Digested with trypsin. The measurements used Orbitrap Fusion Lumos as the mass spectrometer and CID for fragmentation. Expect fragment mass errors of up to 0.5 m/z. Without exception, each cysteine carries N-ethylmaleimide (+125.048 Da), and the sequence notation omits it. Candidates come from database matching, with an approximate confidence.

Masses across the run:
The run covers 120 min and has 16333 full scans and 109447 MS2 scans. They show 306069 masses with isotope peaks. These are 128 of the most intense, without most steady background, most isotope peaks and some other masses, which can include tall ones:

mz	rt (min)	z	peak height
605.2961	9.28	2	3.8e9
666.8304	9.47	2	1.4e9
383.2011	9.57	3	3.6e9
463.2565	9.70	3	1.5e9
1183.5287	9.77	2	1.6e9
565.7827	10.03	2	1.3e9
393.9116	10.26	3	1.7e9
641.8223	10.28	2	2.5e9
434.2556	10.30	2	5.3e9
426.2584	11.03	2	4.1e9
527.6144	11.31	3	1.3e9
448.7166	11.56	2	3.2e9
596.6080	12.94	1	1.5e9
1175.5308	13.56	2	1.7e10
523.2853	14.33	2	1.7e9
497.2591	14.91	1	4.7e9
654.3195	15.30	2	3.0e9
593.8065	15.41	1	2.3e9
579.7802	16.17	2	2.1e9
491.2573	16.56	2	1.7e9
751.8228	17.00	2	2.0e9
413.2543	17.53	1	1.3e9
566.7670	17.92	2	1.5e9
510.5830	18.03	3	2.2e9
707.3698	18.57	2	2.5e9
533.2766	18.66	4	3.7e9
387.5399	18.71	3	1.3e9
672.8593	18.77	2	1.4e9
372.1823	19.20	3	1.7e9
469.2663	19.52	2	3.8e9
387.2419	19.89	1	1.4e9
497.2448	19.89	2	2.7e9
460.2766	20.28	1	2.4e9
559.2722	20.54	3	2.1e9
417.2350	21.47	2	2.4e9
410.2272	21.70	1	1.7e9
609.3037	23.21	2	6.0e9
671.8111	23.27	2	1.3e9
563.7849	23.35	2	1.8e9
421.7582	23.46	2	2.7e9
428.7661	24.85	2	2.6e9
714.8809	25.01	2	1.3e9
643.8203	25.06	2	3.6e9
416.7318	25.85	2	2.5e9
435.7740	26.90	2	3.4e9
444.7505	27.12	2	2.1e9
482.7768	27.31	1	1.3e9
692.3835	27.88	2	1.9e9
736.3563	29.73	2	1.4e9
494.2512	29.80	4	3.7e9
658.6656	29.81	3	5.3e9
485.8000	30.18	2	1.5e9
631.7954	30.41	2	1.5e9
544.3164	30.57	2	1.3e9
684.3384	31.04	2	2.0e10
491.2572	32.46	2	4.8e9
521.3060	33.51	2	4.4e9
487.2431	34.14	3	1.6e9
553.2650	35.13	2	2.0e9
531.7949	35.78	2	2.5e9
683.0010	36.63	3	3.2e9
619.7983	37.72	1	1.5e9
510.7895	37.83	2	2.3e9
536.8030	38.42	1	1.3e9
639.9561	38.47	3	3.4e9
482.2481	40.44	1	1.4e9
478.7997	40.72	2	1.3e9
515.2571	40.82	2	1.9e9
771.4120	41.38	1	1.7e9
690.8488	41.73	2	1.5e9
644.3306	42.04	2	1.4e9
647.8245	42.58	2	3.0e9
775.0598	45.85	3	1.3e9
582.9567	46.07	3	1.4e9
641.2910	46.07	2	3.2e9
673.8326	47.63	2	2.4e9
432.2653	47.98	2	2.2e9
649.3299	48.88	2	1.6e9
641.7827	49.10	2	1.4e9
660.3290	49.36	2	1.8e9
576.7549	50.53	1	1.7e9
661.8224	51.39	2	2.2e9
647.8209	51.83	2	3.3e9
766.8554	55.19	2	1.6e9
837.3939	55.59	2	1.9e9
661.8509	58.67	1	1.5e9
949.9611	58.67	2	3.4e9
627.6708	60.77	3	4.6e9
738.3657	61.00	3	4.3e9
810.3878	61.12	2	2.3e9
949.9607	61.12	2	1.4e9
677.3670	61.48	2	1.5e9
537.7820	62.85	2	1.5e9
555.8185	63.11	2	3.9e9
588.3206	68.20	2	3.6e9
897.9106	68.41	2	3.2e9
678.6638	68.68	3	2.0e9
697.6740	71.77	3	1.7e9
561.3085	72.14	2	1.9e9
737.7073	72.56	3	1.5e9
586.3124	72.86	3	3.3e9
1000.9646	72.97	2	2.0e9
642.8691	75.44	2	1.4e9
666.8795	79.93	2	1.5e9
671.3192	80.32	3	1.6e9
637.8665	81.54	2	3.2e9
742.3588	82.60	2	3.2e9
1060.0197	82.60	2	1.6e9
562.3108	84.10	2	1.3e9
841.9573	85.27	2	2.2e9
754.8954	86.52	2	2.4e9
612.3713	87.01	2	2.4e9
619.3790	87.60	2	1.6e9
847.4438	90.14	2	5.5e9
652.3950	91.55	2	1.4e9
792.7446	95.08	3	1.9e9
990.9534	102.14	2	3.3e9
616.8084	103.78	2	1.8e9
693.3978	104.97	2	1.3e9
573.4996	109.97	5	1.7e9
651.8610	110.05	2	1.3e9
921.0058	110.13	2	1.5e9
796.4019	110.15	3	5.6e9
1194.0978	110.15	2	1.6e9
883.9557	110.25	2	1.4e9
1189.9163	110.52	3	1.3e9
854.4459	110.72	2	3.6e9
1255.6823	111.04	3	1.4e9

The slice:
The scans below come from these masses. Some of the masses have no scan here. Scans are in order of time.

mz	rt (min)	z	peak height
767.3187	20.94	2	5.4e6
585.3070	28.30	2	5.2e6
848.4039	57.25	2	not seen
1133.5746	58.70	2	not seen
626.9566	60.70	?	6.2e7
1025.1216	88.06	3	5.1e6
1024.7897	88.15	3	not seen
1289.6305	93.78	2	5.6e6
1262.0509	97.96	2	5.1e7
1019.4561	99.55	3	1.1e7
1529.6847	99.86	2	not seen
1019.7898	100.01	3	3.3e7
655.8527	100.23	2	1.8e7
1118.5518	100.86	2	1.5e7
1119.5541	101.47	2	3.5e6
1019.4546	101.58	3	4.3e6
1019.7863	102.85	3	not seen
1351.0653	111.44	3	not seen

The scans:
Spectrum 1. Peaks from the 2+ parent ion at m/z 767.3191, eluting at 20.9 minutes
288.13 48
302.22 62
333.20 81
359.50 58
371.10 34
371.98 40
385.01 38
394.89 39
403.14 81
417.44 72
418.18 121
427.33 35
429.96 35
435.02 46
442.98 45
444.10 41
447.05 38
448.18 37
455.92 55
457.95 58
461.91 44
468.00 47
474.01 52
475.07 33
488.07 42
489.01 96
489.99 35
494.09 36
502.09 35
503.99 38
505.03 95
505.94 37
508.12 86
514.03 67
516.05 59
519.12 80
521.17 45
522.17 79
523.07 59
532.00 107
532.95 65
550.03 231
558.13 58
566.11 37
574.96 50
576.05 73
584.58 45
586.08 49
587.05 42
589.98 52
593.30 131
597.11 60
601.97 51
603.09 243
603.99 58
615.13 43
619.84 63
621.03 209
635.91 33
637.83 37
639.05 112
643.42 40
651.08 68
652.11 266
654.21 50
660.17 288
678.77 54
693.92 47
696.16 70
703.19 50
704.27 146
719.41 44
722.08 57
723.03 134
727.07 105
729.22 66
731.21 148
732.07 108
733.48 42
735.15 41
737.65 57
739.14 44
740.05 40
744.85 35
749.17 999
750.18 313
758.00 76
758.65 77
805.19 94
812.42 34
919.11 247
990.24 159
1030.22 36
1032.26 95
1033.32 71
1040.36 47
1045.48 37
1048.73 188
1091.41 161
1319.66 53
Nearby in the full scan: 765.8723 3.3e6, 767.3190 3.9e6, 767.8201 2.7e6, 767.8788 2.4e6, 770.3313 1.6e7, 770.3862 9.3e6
Match: VDCTANTNTCNK
Confidence: 99%
Peaks accounted for: 489.01 y3, 589.98 y4, 704.27 y5, 805.19 y6, 403.14 y6++, 919.11 y7, 990.24 y8, 1091.41 y9, 660.17 y10++, 442.98 b3, 615.13 b5, 729.22 b6, 597.11 b5-H2O, 516.05 a4, 489.99 y3 isotope

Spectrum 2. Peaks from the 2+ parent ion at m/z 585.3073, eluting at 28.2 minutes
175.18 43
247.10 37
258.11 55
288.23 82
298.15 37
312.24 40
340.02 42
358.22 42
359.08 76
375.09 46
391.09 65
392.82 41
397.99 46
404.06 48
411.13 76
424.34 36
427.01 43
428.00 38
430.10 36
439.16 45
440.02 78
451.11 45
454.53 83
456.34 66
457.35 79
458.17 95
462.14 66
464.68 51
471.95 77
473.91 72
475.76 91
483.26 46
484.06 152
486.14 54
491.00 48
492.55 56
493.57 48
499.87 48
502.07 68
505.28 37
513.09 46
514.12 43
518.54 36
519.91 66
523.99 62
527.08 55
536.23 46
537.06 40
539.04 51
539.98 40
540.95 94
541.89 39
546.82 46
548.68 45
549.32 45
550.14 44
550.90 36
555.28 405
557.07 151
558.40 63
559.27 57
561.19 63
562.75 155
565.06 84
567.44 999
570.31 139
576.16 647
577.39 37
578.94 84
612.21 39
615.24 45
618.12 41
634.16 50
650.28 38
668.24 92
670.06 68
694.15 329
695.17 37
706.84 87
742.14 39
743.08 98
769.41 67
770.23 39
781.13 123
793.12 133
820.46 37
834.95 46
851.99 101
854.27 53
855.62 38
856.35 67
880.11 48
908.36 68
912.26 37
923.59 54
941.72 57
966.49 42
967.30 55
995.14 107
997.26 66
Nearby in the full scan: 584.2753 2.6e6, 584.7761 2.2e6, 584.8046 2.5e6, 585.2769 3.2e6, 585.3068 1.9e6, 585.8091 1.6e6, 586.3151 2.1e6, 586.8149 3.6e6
Match: SGLMLIDQHR
Confidence: 98%
Peaks accounted for: 440.02 y3, 555.28 y4, 668.24 y5, 781.13 y6, 912.26 y7, 258.11 b3, 502.07 b5, 615.24 b6, 995.14 b9, 484.06 b5-H2O, 576.16 p-H2O++

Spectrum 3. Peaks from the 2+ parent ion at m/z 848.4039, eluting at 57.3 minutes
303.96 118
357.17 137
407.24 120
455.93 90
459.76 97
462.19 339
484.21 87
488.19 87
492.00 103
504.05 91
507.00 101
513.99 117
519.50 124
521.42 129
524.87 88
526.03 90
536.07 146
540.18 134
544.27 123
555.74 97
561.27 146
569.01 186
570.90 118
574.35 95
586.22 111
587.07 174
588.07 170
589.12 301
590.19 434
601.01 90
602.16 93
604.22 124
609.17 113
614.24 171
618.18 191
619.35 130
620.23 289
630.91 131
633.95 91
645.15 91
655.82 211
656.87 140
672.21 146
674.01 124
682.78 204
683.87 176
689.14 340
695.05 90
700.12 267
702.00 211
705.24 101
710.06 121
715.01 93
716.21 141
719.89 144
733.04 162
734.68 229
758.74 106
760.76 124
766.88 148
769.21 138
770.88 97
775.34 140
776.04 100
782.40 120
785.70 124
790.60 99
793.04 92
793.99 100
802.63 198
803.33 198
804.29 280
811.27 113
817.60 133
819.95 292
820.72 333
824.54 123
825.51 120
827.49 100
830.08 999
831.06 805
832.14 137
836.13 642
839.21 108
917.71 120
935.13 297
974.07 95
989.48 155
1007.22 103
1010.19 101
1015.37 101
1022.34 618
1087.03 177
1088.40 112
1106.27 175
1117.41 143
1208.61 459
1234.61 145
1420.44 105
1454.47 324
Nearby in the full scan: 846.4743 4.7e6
Match: LQDMGESVFVQSAER
Confidence: 99%
Peaks accounted for: 303.96 y2, 462.19 y4, 590.19 y5, 689.14 y6, 836.13 y7, 935.13 y8, 1022.34 y9, 1208.61 y11, 1454.47 y13, 488.19 b4, 674.01 b6, 1007.22 b9, 1106.27 b10, 672.21 y6-NH3, 1088.40 b10-H2O, 357.17 b3 or y3-H2O, 839.21 p-H2O++

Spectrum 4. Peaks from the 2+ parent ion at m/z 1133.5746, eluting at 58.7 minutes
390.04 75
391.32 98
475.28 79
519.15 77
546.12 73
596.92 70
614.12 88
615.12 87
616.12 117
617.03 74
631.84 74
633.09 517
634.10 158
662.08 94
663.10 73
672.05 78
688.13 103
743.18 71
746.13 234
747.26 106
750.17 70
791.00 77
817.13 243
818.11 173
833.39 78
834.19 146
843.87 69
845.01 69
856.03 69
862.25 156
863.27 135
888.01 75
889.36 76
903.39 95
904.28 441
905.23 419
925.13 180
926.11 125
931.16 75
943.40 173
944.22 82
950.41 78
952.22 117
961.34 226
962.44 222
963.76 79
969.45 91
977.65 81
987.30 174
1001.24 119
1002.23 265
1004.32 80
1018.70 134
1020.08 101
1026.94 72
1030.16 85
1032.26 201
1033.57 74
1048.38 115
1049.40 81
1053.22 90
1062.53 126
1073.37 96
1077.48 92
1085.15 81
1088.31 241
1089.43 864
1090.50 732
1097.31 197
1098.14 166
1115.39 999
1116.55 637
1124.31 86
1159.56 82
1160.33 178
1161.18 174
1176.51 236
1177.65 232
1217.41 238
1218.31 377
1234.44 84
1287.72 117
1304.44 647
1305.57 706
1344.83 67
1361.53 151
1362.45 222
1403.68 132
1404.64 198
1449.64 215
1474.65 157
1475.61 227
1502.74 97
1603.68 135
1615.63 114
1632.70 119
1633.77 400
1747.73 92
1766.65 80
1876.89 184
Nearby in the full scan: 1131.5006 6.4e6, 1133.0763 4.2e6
Match: VIVSTYQAVSGAGQ[Deamidated]SAINETNR
Confidence: 60%
Runners-up: VIVSTYQAVSGAGQSAIN[Deamidated]ETNR, probability 20%; VIVSTYQ[Deamidated]AVSGAGQSAINETNR, probability 5%
Peaks accounted for, assuming the first: 390.04 y3, 519.15 y4, 633.09 y5, 746.13 y6, 817.13 y7, 904.28 y8, 1033.57 y9, 1218.31 y12, 1305.57 y13, 1404.64 y14, 1475.61 y15, 1603.68 y16, 1766.65 y17, 862.25 b8, 961.34 b9, 1048.38 b10, 1176.51 b12, 1362.45 b14, 1449.64 b15, 1633.77 b17, 1747.73 b18, 1876.89 b19, 616.12 y5-NH3, 1073.37 y10-NH3, 943.40 b9-H2O, 1159.56 b12-NH3, 1502.74 b16-H2O, 1615.63 b17-H2O, 1124.31 p-H2O++, 634.10 y5 isotope, 747.26 y6 isotope, 944.22 b9-H2O isotope, 1049.40 b10 isotope

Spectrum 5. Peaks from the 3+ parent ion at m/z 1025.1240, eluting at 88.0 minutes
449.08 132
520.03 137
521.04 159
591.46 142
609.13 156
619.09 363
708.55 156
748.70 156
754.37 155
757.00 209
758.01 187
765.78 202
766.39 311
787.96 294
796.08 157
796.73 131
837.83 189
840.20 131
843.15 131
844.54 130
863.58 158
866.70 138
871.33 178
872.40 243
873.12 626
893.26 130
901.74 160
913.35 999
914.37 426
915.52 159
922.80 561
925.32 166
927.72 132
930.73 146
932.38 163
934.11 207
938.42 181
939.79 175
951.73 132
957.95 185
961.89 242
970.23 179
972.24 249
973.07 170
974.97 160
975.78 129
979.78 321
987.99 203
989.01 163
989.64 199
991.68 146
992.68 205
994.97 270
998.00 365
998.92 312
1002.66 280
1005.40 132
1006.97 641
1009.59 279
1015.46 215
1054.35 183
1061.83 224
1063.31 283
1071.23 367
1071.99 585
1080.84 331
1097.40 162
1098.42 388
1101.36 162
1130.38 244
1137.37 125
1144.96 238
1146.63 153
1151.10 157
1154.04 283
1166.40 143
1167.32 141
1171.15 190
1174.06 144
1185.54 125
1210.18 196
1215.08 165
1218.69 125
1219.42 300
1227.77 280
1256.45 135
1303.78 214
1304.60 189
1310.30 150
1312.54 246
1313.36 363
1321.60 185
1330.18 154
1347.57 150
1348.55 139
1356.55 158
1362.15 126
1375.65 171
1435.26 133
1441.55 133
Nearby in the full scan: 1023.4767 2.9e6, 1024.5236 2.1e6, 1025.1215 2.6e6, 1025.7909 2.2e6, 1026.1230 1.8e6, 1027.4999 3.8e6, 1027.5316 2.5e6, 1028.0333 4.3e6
Match: GIASM[Oxidation]HCSANTDMNGENTAIFFGLSGTGK picked at isotope +1
Confidence: 50%
Runners-up: GIASMHCSANTDM[Oxidation]NGENTAIFFGLSGTGK picked at isotope +1, probability 20%; GIASMHCSAN[Deamidated]TDM[Oxidation]NGENTAIFFGLSGTGK, probability 10%; GIASMHCSANTDM[Oxidation]N[Deamidated]GENTAIFFGLSGTGK, probability 5%
Peaks accounted for, assuming the first: 449.08 y5, 619.09 y7, 766.39 y8, 913.35 y9, 1097.40 y11, 1441.55 y14, 787.96 b14++, 1080.84 b20++, 1154.04 b21++, 1435.26 b27++, 1312.54 y13 or b24++, 914.37 y9 isotope

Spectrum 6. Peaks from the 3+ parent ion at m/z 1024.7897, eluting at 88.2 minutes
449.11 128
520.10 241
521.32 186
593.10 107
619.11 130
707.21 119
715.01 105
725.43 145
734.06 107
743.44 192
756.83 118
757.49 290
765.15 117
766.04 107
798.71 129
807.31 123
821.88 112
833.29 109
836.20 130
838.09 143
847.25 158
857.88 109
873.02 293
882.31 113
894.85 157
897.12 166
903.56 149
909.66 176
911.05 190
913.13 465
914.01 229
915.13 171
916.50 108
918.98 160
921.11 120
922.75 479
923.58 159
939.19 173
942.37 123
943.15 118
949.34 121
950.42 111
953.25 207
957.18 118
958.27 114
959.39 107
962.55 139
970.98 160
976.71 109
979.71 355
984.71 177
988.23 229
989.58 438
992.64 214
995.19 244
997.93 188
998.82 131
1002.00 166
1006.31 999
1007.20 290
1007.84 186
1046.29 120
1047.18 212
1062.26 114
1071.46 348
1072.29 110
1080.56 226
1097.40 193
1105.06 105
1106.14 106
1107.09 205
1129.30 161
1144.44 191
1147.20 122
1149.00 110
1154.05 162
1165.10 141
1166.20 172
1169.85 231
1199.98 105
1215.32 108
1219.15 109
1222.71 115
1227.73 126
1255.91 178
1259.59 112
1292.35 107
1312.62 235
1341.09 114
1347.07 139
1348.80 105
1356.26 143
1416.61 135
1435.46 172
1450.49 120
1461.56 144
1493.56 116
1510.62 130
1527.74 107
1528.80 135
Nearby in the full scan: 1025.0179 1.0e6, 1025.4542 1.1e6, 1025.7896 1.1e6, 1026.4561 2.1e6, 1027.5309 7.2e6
Match: GIASM[Oxidation]HCSANTDMNGENTAIFFGLSGTGK
Confidence: 80%
Runners-up: GIASMHCSANTDM[Oxidation]NGENTAIFFGLSGTGK, probability 5%
Peaks accounted for, assuming the first: 449.11 y5, 619.11 y7, 913.13 y9, 1097.40 y11, 988.23 b18++, 1154.05 b21++, 1255.91 b23++, 1356.26 b25++, 1071.46 b20-H2O++, 1312.62 y13 or b24++, 914.01 y9 isotope

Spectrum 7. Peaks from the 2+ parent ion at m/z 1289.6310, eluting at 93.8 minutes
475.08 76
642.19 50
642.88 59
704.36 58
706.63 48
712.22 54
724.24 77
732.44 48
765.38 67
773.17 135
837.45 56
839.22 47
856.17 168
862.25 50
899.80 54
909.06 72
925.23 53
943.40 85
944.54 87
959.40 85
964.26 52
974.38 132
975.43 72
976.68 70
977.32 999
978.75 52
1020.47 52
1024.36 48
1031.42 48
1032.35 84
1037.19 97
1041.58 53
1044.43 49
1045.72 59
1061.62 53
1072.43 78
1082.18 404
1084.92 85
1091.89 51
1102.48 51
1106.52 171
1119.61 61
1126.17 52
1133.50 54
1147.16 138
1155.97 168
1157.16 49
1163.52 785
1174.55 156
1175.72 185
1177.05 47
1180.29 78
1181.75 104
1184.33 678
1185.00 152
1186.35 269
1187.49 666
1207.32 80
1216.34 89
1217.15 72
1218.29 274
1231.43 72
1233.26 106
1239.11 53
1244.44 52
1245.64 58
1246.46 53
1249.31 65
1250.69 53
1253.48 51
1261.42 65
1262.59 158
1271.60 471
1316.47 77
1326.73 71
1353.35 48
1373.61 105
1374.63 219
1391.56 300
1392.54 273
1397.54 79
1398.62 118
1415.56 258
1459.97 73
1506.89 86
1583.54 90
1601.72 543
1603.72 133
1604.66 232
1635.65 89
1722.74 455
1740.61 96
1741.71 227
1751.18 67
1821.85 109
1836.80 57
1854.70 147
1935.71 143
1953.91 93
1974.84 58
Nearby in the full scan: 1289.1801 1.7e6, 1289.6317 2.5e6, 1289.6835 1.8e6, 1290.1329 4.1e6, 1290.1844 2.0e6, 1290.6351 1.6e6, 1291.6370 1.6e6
Match: PVLYVANVSEDEVGEPDNIEYVK
Confidence: 99%
Peaks accounted for: 765.38 y6, 977.32 y8, 1106.52 y9, 1163.52 y10, 1262.59 y11, 1391.56 y12, 1635.65 y14, 1722.74 y15, 1821.85 y16, 1935.71 y17, 856.17 b8, 943.40 b9, 1072.43 b10, 1187.49 b11, 1316.47 b12, 1415.56 b13, 1601.72 b15, 1244.44 y11-H2O, 1245.64 y11-NH3, 1373.61 y12-H2O, 1374.63 y12-NH3, 1397.54 b13-H2O, 1398.62 b13-NH3, 1583.54 b15-H2O, 959.40 y8-H2O or y17-H2O++, 1246.46 y11-NH3 isotope, 1392.54 y12 isotope

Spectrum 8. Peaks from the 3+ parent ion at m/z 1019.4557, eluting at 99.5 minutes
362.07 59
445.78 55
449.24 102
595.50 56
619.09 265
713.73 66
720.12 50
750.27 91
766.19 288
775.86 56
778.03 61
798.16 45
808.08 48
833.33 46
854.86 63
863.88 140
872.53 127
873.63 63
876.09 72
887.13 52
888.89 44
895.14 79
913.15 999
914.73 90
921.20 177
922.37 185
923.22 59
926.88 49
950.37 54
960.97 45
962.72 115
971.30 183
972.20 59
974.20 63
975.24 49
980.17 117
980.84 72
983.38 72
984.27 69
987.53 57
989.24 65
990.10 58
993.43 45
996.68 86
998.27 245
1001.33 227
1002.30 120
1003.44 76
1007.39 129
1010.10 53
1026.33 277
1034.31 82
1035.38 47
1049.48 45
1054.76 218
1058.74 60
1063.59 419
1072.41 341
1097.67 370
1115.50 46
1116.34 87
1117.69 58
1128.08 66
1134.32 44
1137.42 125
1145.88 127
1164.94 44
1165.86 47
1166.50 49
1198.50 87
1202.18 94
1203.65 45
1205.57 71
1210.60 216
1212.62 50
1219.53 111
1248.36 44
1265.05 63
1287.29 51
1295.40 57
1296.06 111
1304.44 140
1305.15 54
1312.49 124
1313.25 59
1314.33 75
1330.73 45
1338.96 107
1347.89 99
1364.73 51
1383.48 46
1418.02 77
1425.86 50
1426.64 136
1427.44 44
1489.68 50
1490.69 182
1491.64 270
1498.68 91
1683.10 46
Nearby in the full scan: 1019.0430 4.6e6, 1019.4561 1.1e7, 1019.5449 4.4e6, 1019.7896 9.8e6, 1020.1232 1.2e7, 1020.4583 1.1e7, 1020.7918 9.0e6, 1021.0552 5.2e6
Match: GIASMHCSANTDMNGENTAIFFGLSGTGK
Confidence: 99%
Peaks accounted for: 362.07 y4, 449.24 y5, 619.09 y7, 766.19 y8, 913.15 y9, 1026.33 y10, 1097.67 y11, 1198.50 y12, 1312.49 y13, 1498.68 y15, 750.27 y15++, 1116.34 y22++, 962.72 y27+++, 983.38 b9, 1072.41 b20++, 1145.88 b21++, 1219.53 b22++, 1304.44 b24++, 1347.89 b25++, 1210.60 b22-H2O++, 1338.96 b25-H2O++, 872.53 y17++ or b16++, 971.30 b18-H2O++ or y19-H2O++, 980.17 b18++ or y19++, 1007.39 b19-NH3++ or b19-H2O++, 1137.42 b21-NH3++ or b21-H2O++

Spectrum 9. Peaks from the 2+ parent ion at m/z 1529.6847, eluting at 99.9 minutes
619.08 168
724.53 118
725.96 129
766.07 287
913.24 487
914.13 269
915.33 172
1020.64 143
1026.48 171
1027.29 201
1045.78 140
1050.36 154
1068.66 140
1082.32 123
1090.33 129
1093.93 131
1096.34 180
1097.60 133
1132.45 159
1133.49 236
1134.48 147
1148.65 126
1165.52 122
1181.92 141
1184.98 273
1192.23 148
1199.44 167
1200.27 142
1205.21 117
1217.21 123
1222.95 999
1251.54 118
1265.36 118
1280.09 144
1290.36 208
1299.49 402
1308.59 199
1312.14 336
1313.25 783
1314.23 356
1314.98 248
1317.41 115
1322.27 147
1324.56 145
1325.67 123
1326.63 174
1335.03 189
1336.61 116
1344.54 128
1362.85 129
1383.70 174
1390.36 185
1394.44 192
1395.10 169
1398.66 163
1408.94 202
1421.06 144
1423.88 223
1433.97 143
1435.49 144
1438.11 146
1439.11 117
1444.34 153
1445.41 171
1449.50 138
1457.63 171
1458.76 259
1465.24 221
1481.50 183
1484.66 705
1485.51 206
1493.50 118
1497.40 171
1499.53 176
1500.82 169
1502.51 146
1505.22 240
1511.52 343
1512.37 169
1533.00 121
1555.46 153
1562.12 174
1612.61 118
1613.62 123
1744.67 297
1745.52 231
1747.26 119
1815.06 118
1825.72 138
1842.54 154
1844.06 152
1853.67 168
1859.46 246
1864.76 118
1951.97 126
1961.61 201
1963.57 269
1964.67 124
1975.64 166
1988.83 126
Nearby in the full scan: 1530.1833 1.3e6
Match: GIASMHCSANTDMNGENTAIFFGLSGTGK picked at isotope +2
Confidence: 50%
Runners-up: GIASMHCSAN[Deamidated]TDMNGENTAIFFGLSGTGK picked at isotope +1, probability 5%
Peaks accounted for, assuming the first: 619.08 y7, 766.07 y8, 913.24 y9, 1026.48 y10, 1612.61 y16, 1299.49 y24++, 1313.25 b12, 1444.34 b13, 914.13 y9 isotope, 1314.23 b12 isotope, 1445.41 b13 isotope, 1613.62 y16 isotope

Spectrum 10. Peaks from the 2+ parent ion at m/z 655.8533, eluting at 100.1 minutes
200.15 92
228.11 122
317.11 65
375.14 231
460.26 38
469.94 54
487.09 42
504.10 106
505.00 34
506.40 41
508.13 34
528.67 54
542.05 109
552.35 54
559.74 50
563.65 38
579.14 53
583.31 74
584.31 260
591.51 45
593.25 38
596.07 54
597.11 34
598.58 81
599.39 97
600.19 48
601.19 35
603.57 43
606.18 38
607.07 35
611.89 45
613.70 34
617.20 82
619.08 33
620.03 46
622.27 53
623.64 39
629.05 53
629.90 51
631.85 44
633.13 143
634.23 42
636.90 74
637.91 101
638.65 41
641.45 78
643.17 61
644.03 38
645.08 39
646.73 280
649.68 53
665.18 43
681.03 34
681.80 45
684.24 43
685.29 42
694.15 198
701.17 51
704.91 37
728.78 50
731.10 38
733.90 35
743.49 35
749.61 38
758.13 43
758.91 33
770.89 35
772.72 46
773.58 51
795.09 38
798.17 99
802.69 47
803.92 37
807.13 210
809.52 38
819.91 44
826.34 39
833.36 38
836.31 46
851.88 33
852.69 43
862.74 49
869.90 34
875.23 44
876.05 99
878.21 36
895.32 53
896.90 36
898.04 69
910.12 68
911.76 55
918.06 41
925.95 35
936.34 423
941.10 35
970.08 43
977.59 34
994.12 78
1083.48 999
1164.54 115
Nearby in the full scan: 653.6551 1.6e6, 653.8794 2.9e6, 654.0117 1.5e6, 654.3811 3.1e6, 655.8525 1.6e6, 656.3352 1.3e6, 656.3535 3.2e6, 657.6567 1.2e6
Match: NLFELDYVGIK
Confidence: 99%
Peaks accounted for: 317.11 y3, 579.14 y5, 694.15 y6, 807.13 y7, 936.34 y8, 1083.48 y9, 542.05 y9++, 598.58 y10++, 228.11 b2, 375.14 b3, 504.10 b4, 617.20 b5, 895.32 b7, 1164.54 b10, 487.09 b4-NH3, 200.15 a2, 646.73 p-H2O++, 505.00 b4 isotope

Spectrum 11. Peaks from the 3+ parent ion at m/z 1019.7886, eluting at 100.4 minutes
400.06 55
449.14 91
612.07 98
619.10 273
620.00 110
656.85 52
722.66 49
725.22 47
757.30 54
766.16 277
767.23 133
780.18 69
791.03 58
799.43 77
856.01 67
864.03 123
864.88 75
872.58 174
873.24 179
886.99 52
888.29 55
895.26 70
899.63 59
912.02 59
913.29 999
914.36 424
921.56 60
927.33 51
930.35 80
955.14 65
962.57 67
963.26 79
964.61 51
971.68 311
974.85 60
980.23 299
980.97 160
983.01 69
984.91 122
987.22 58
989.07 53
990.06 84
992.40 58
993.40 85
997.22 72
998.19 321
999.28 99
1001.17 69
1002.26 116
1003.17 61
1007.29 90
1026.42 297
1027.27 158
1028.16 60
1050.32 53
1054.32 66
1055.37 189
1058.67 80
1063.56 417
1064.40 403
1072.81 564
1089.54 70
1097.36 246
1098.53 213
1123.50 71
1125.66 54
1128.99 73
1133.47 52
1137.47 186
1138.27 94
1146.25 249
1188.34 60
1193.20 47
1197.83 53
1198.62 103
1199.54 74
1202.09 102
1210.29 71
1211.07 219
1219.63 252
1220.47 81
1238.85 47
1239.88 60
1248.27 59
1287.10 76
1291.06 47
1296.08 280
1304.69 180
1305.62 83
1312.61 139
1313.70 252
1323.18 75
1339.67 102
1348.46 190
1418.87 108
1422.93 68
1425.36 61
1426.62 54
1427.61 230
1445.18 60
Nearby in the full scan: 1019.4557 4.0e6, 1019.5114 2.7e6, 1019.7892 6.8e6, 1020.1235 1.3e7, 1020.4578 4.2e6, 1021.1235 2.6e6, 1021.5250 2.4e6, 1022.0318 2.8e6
Against scan 8, the neutral mass is about 1.00 Da heavier. The peaks in common include scan 8's y5, y7, y8, y9, y10, y11, y12 and y13.
Match: GIASMHCSAN[Deamidated]TDMNGENTAIFFGLSGTGK
Confidence: 60%
Runners-up: GIASMHCSANTDMN[Deamidated]GENTAIFFGLSGTGK, probability 10%; GIASMHCSANTDMNGENTAIFFGLSGTGK picked at isotope +1, probability 5%
Peaks accounted for, assuming the first: 449.14 y5, 619.10 y7, 766.16 y8, 913.29 y9, 1026.42 y10, 1097.36 y11, 1198.62 y12, 1312.61 y13, 872.58 y17++, 980.23 y19++, 780.18 b14++, 873.24 b16++, 1072.81 b20++, 1146.25 b21++, 1219.63 b22++, 1304.69 b24++, 1348.46 b25++, 1427.61 b27++, 1007.29 b19-H2O++, 1137.47 b21-H2O++, 930.35 b17++ or y18++, 620.00 y7 isotope, 767.23 y8 isotope, 914.36 y9 isotope, 1027.27 y10 isotope, 1098.53 y11 isotope, 1199.54 y12 isotope

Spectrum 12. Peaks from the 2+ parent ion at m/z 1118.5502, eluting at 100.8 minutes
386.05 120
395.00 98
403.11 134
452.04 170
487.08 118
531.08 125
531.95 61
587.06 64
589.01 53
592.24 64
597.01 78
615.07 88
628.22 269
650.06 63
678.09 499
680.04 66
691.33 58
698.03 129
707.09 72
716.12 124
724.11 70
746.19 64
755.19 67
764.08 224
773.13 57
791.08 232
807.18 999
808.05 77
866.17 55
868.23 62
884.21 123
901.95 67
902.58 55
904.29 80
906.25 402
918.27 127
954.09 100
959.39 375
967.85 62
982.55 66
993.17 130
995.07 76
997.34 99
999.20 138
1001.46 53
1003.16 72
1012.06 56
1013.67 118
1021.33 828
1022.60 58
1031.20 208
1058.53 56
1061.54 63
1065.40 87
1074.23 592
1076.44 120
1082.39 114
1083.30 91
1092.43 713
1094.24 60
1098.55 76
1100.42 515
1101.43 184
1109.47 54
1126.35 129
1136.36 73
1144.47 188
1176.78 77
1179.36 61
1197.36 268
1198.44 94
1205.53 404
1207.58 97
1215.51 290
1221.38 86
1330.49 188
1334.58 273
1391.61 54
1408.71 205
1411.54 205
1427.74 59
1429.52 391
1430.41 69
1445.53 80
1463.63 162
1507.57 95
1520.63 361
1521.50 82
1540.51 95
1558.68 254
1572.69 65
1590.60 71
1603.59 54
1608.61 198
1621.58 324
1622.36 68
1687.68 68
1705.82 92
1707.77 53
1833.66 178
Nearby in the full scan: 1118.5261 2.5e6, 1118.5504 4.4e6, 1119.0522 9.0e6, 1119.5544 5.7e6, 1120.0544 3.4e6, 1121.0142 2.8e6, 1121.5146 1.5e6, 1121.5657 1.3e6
Match: TAVETLTGEELADVEFQEVR
Confidence: 99%
Peaks accounted for: 403.11 y3, 531.08 y4, 678.09 y5, 807.18 y6, 906.25 y7, 1021.33 y8, 1092.43 y9, 1205.53 y10, 1334.58 y11, 1463.63 y12, 1520.63 y13, 1621.58 y14, 918.27 y16++, 615.07 b6, 716.12 b7, 773.13 b8, 1031.20 b10, 1144.47 b11, 1215.51 b12, 1330.49 b13, 1429.52 b14, 1558.68 b15, 1705.82 b16, 1833.66 b17, 386.05 y3-NH3, 1445.53 y12-H2O, 1603.59 y14-H2O, 597.01 b6-H2O, 755.19 b8-H2O, 884.21 b9-H2O, 1126.35 b11-H2O, 1197.36 b12-H2O, 1411.54 b14-H2O, 1540.51 b15-H2O, 1687.68 b16-H2O, 587.06 a6, 1109.47 p-H2O++, 808.05 y6 isotope, 1198.44 b12-H2O isotope, 1430.41 b14 isotope, 1521.50 y13 isotope

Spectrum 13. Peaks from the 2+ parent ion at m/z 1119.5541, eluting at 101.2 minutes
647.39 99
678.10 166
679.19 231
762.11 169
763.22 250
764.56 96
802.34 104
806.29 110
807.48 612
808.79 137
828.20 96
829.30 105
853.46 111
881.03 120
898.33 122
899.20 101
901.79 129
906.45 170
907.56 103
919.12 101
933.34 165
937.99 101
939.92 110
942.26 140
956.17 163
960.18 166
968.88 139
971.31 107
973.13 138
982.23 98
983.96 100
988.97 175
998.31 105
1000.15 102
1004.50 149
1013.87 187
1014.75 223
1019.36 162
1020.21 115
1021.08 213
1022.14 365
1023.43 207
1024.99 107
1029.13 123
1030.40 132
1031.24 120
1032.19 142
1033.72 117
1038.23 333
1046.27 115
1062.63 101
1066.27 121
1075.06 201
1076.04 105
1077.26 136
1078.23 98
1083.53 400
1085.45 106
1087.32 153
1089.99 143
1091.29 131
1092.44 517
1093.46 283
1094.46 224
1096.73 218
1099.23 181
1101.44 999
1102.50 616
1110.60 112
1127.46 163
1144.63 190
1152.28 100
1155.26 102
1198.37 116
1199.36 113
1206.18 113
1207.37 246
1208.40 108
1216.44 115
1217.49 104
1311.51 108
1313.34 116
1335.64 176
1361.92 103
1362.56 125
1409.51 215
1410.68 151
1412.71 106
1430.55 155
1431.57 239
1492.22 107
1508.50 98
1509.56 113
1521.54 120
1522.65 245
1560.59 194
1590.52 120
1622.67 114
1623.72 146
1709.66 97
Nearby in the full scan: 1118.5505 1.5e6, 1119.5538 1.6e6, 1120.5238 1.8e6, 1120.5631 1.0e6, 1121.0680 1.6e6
Match: TAVETLTGEELADVEFQEVR picked at isotope +2
Confidence: 75%
Runners-up: TAVETLTGEELADVEFQ[Deamidated]EVR picked at isotope +1, probability 10%
Peaks accounted for, assuming the first: 807.48 y6, 906.45 y7, 1092.44 y9, 1144.63 b11, 1004.50 y8-NH3, 907.56 y7 isotope, 1093.46 y9 isotope

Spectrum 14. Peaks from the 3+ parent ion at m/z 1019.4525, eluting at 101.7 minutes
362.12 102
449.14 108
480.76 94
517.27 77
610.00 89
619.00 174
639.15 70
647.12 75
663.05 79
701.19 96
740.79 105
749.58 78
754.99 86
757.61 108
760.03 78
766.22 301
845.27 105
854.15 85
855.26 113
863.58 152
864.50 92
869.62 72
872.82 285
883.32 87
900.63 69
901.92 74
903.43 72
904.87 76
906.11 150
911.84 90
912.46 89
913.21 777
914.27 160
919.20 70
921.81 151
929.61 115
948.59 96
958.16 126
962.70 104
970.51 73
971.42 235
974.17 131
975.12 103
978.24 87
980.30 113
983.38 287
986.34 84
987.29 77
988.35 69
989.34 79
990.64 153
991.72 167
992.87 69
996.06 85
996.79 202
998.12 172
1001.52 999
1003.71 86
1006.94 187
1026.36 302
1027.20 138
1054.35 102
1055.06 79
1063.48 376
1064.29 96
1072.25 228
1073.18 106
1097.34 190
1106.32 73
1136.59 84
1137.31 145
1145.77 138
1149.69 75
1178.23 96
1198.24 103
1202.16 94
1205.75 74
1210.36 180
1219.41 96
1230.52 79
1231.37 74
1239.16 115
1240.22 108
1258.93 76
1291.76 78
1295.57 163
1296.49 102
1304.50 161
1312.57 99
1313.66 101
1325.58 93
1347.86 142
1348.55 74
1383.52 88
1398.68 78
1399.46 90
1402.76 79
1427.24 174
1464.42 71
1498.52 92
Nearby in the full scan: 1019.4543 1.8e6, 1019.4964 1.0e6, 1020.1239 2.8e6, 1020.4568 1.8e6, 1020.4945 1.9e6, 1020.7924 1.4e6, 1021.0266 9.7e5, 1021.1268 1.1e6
Same precursor as scan 8, but 2 min later. Shared peaks include that scan's y4, y5, y7, y8, y9, y10, y13 and y15.
Match: GIASMHCSANTDMNGENTAIFFGLSGTGK
Confidence: 99%
Peaks accounted for: 362.12 y4, 449.14 y5, 619.00 y7, 766.22 y8, 913.21 y9, 1026.36 y10, 1312.57 y13, 1498.52 y15, 749.58 y15++, 1230.52 y23++, 983.38 b9, 1198.24 b11, 1072.25 b20++, 1145.77 b21++, 1219.41 b22++, 1304.50 b24++, 1347.86 b25++, 1006.94 b19-H2O++, 1063.48 b20-H2O++, 872.82 b16++ or y17++, 929.61 b17++ or y18++, 971.42 b18-H2O++ or y19-H2O++, 980.30 y19++ or b18++, 1097.34 y11 or b10, 1427.24 b27++ or b13-NH3, 914.27 y9 isotope, 1027.20 y10 isotope

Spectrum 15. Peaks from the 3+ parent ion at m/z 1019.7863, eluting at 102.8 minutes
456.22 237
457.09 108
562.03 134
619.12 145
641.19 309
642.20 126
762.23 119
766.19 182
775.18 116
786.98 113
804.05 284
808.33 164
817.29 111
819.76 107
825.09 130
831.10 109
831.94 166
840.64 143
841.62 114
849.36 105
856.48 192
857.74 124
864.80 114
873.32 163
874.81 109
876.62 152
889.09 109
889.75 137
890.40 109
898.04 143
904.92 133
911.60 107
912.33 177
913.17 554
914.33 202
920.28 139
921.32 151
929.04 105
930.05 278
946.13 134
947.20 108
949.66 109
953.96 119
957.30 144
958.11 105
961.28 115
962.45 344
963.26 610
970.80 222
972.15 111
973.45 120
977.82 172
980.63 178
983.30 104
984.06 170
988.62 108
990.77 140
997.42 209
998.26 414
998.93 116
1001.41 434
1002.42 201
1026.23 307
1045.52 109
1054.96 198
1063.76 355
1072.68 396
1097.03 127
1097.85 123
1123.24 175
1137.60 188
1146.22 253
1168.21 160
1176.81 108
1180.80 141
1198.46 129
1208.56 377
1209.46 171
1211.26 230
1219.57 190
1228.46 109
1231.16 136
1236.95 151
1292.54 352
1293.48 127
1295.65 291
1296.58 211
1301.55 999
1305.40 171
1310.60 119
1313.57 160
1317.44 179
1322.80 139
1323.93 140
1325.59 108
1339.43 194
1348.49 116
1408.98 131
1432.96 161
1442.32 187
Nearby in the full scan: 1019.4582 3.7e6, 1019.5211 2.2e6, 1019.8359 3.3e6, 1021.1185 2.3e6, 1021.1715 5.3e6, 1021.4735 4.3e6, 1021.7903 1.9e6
Match: GIASMHCSANTDMN[Deamidated]GENTAIFFGLSGTGK
Confidence: 40%
Runners-up: GIASMHCSANTDMNGEN[Deamidated]TAIFFGLSGTGK, probability 35%; GIASMHCSAN[Deamidated]TDMNGENTAIFFGLSGTGK, probability 20%
Peaks accounted for, assuming the first: 1026.23 y10, 1231.16 y23++, 963.26 y27+++, 912.33 b8, 983.30 b9, 1313.57 b12, 1072.68 b20++, 1305.40 b24++, 1348.49 b25++, 873.32 b16++ or y17++, 1198.46 b11 or y12

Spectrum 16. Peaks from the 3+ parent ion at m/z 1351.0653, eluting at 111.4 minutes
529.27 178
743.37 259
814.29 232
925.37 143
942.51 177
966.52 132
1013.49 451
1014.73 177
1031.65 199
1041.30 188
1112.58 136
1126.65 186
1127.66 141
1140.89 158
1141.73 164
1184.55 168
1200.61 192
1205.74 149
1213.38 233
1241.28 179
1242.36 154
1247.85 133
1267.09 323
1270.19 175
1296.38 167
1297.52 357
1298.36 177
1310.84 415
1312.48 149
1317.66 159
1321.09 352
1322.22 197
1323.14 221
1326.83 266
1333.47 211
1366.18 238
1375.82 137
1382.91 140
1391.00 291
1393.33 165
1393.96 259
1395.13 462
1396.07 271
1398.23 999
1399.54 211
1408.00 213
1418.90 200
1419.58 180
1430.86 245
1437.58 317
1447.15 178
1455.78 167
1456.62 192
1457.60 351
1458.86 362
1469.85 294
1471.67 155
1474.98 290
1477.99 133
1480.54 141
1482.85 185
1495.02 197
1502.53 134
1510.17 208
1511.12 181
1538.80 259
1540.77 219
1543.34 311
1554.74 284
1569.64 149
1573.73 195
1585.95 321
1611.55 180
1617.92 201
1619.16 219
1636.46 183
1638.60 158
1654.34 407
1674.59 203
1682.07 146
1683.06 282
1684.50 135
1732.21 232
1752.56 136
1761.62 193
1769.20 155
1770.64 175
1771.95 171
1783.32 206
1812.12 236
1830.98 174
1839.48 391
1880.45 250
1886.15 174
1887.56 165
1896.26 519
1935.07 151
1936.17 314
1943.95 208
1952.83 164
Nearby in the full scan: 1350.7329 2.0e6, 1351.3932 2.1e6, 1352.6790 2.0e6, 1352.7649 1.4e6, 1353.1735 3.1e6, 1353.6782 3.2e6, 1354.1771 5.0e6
Match: NVTINEEVFN[Deamidated]GHFPGNPTFPGVLILESLAQAGSILILK picked at isotope +1
Confidence: 40%
Runners-up: NVTINEEVFNGHFPGN[Deamidated]PTFPGVLILESLAQAGSILILK picked at isotope +1, probability 15%; NVTINEEVFNGHFPGNPTFPGVLILESLAQAGSILILK picked at isotope +2, probability 10%; NVTIN[Deamidated]EEVFNGHFPGNPTFPGVLILESLAQAGSILILK picked at isotope +1, probability 10%
Peaks accounted for, assuming the first: 743.37 y7, 942.51 y9, 1013.49 y10, 1126.65 y11, 1455.78 y14, 1682.07 y16, 1935.07 y19, 1140.89 y22++, 1812.12 y34++, 1770.64 b16, 1419.58 b26++, 1554.74 b29++, 1619.16 b30++, 1654.34 b31++, 1683.06 b32++, 1839.48 b35++, 1896.26 b36++, 1952.83 b37++, 1200.61 b11-H2O, 1502.53 b13 or y29++, 1127.66 y11 isotope

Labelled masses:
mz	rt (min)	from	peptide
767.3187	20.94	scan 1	VDCTANTNTCNK
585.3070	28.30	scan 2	SGLMLIDQHR
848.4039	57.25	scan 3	LQDMGESVFVQSAER
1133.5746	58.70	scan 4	VIVSTYQAVSGAGQ[Deamidated]SAINETNR (uncertain)
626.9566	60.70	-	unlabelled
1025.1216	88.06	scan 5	GIASM[Oxidation]HCSANTDMNGENTAIFFGLSGTGK picked at isotope +1 (modification uncertain)
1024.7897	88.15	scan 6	GIASM[Oxidation]HCSANTDMNGENTAIFFGLSGTGK (site uncertain)
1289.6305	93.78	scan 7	PVLYVANVSEDEVGEPDNIEYVK
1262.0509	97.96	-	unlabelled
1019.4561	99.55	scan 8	GIASMHCSANTDMNGENTAIFFGLSGTGK
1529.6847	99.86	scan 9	GIASMHCSANTDMNGENTAIFFGLSGTGK picked at isotope +2 (uncertain)
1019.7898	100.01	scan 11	GIASMHCSAN[Deamidated]TDMNGENTAIFFGLSGTGK (uncertain)
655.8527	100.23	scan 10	NLFELDYVGIK
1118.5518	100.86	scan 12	TAVETLTGEELADVEFQEVR
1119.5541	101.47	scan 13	TAVETLTGEELADVEFQEVR picked at isotope +2 (uncertain)
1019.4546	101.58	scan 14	GIASMHCSANTDMNGENTAIFFGLSGTGK
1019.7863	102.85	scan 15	GIASMHCSANTDMN[Deamidated]GENTAIFFGLSGTGK (site uncertain)
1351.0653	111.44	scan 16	NVTINEEVFN[Deamidated]GHFPGNPTFPGVLILESLAQAGSILILK picked at isotope +1 (uncertain)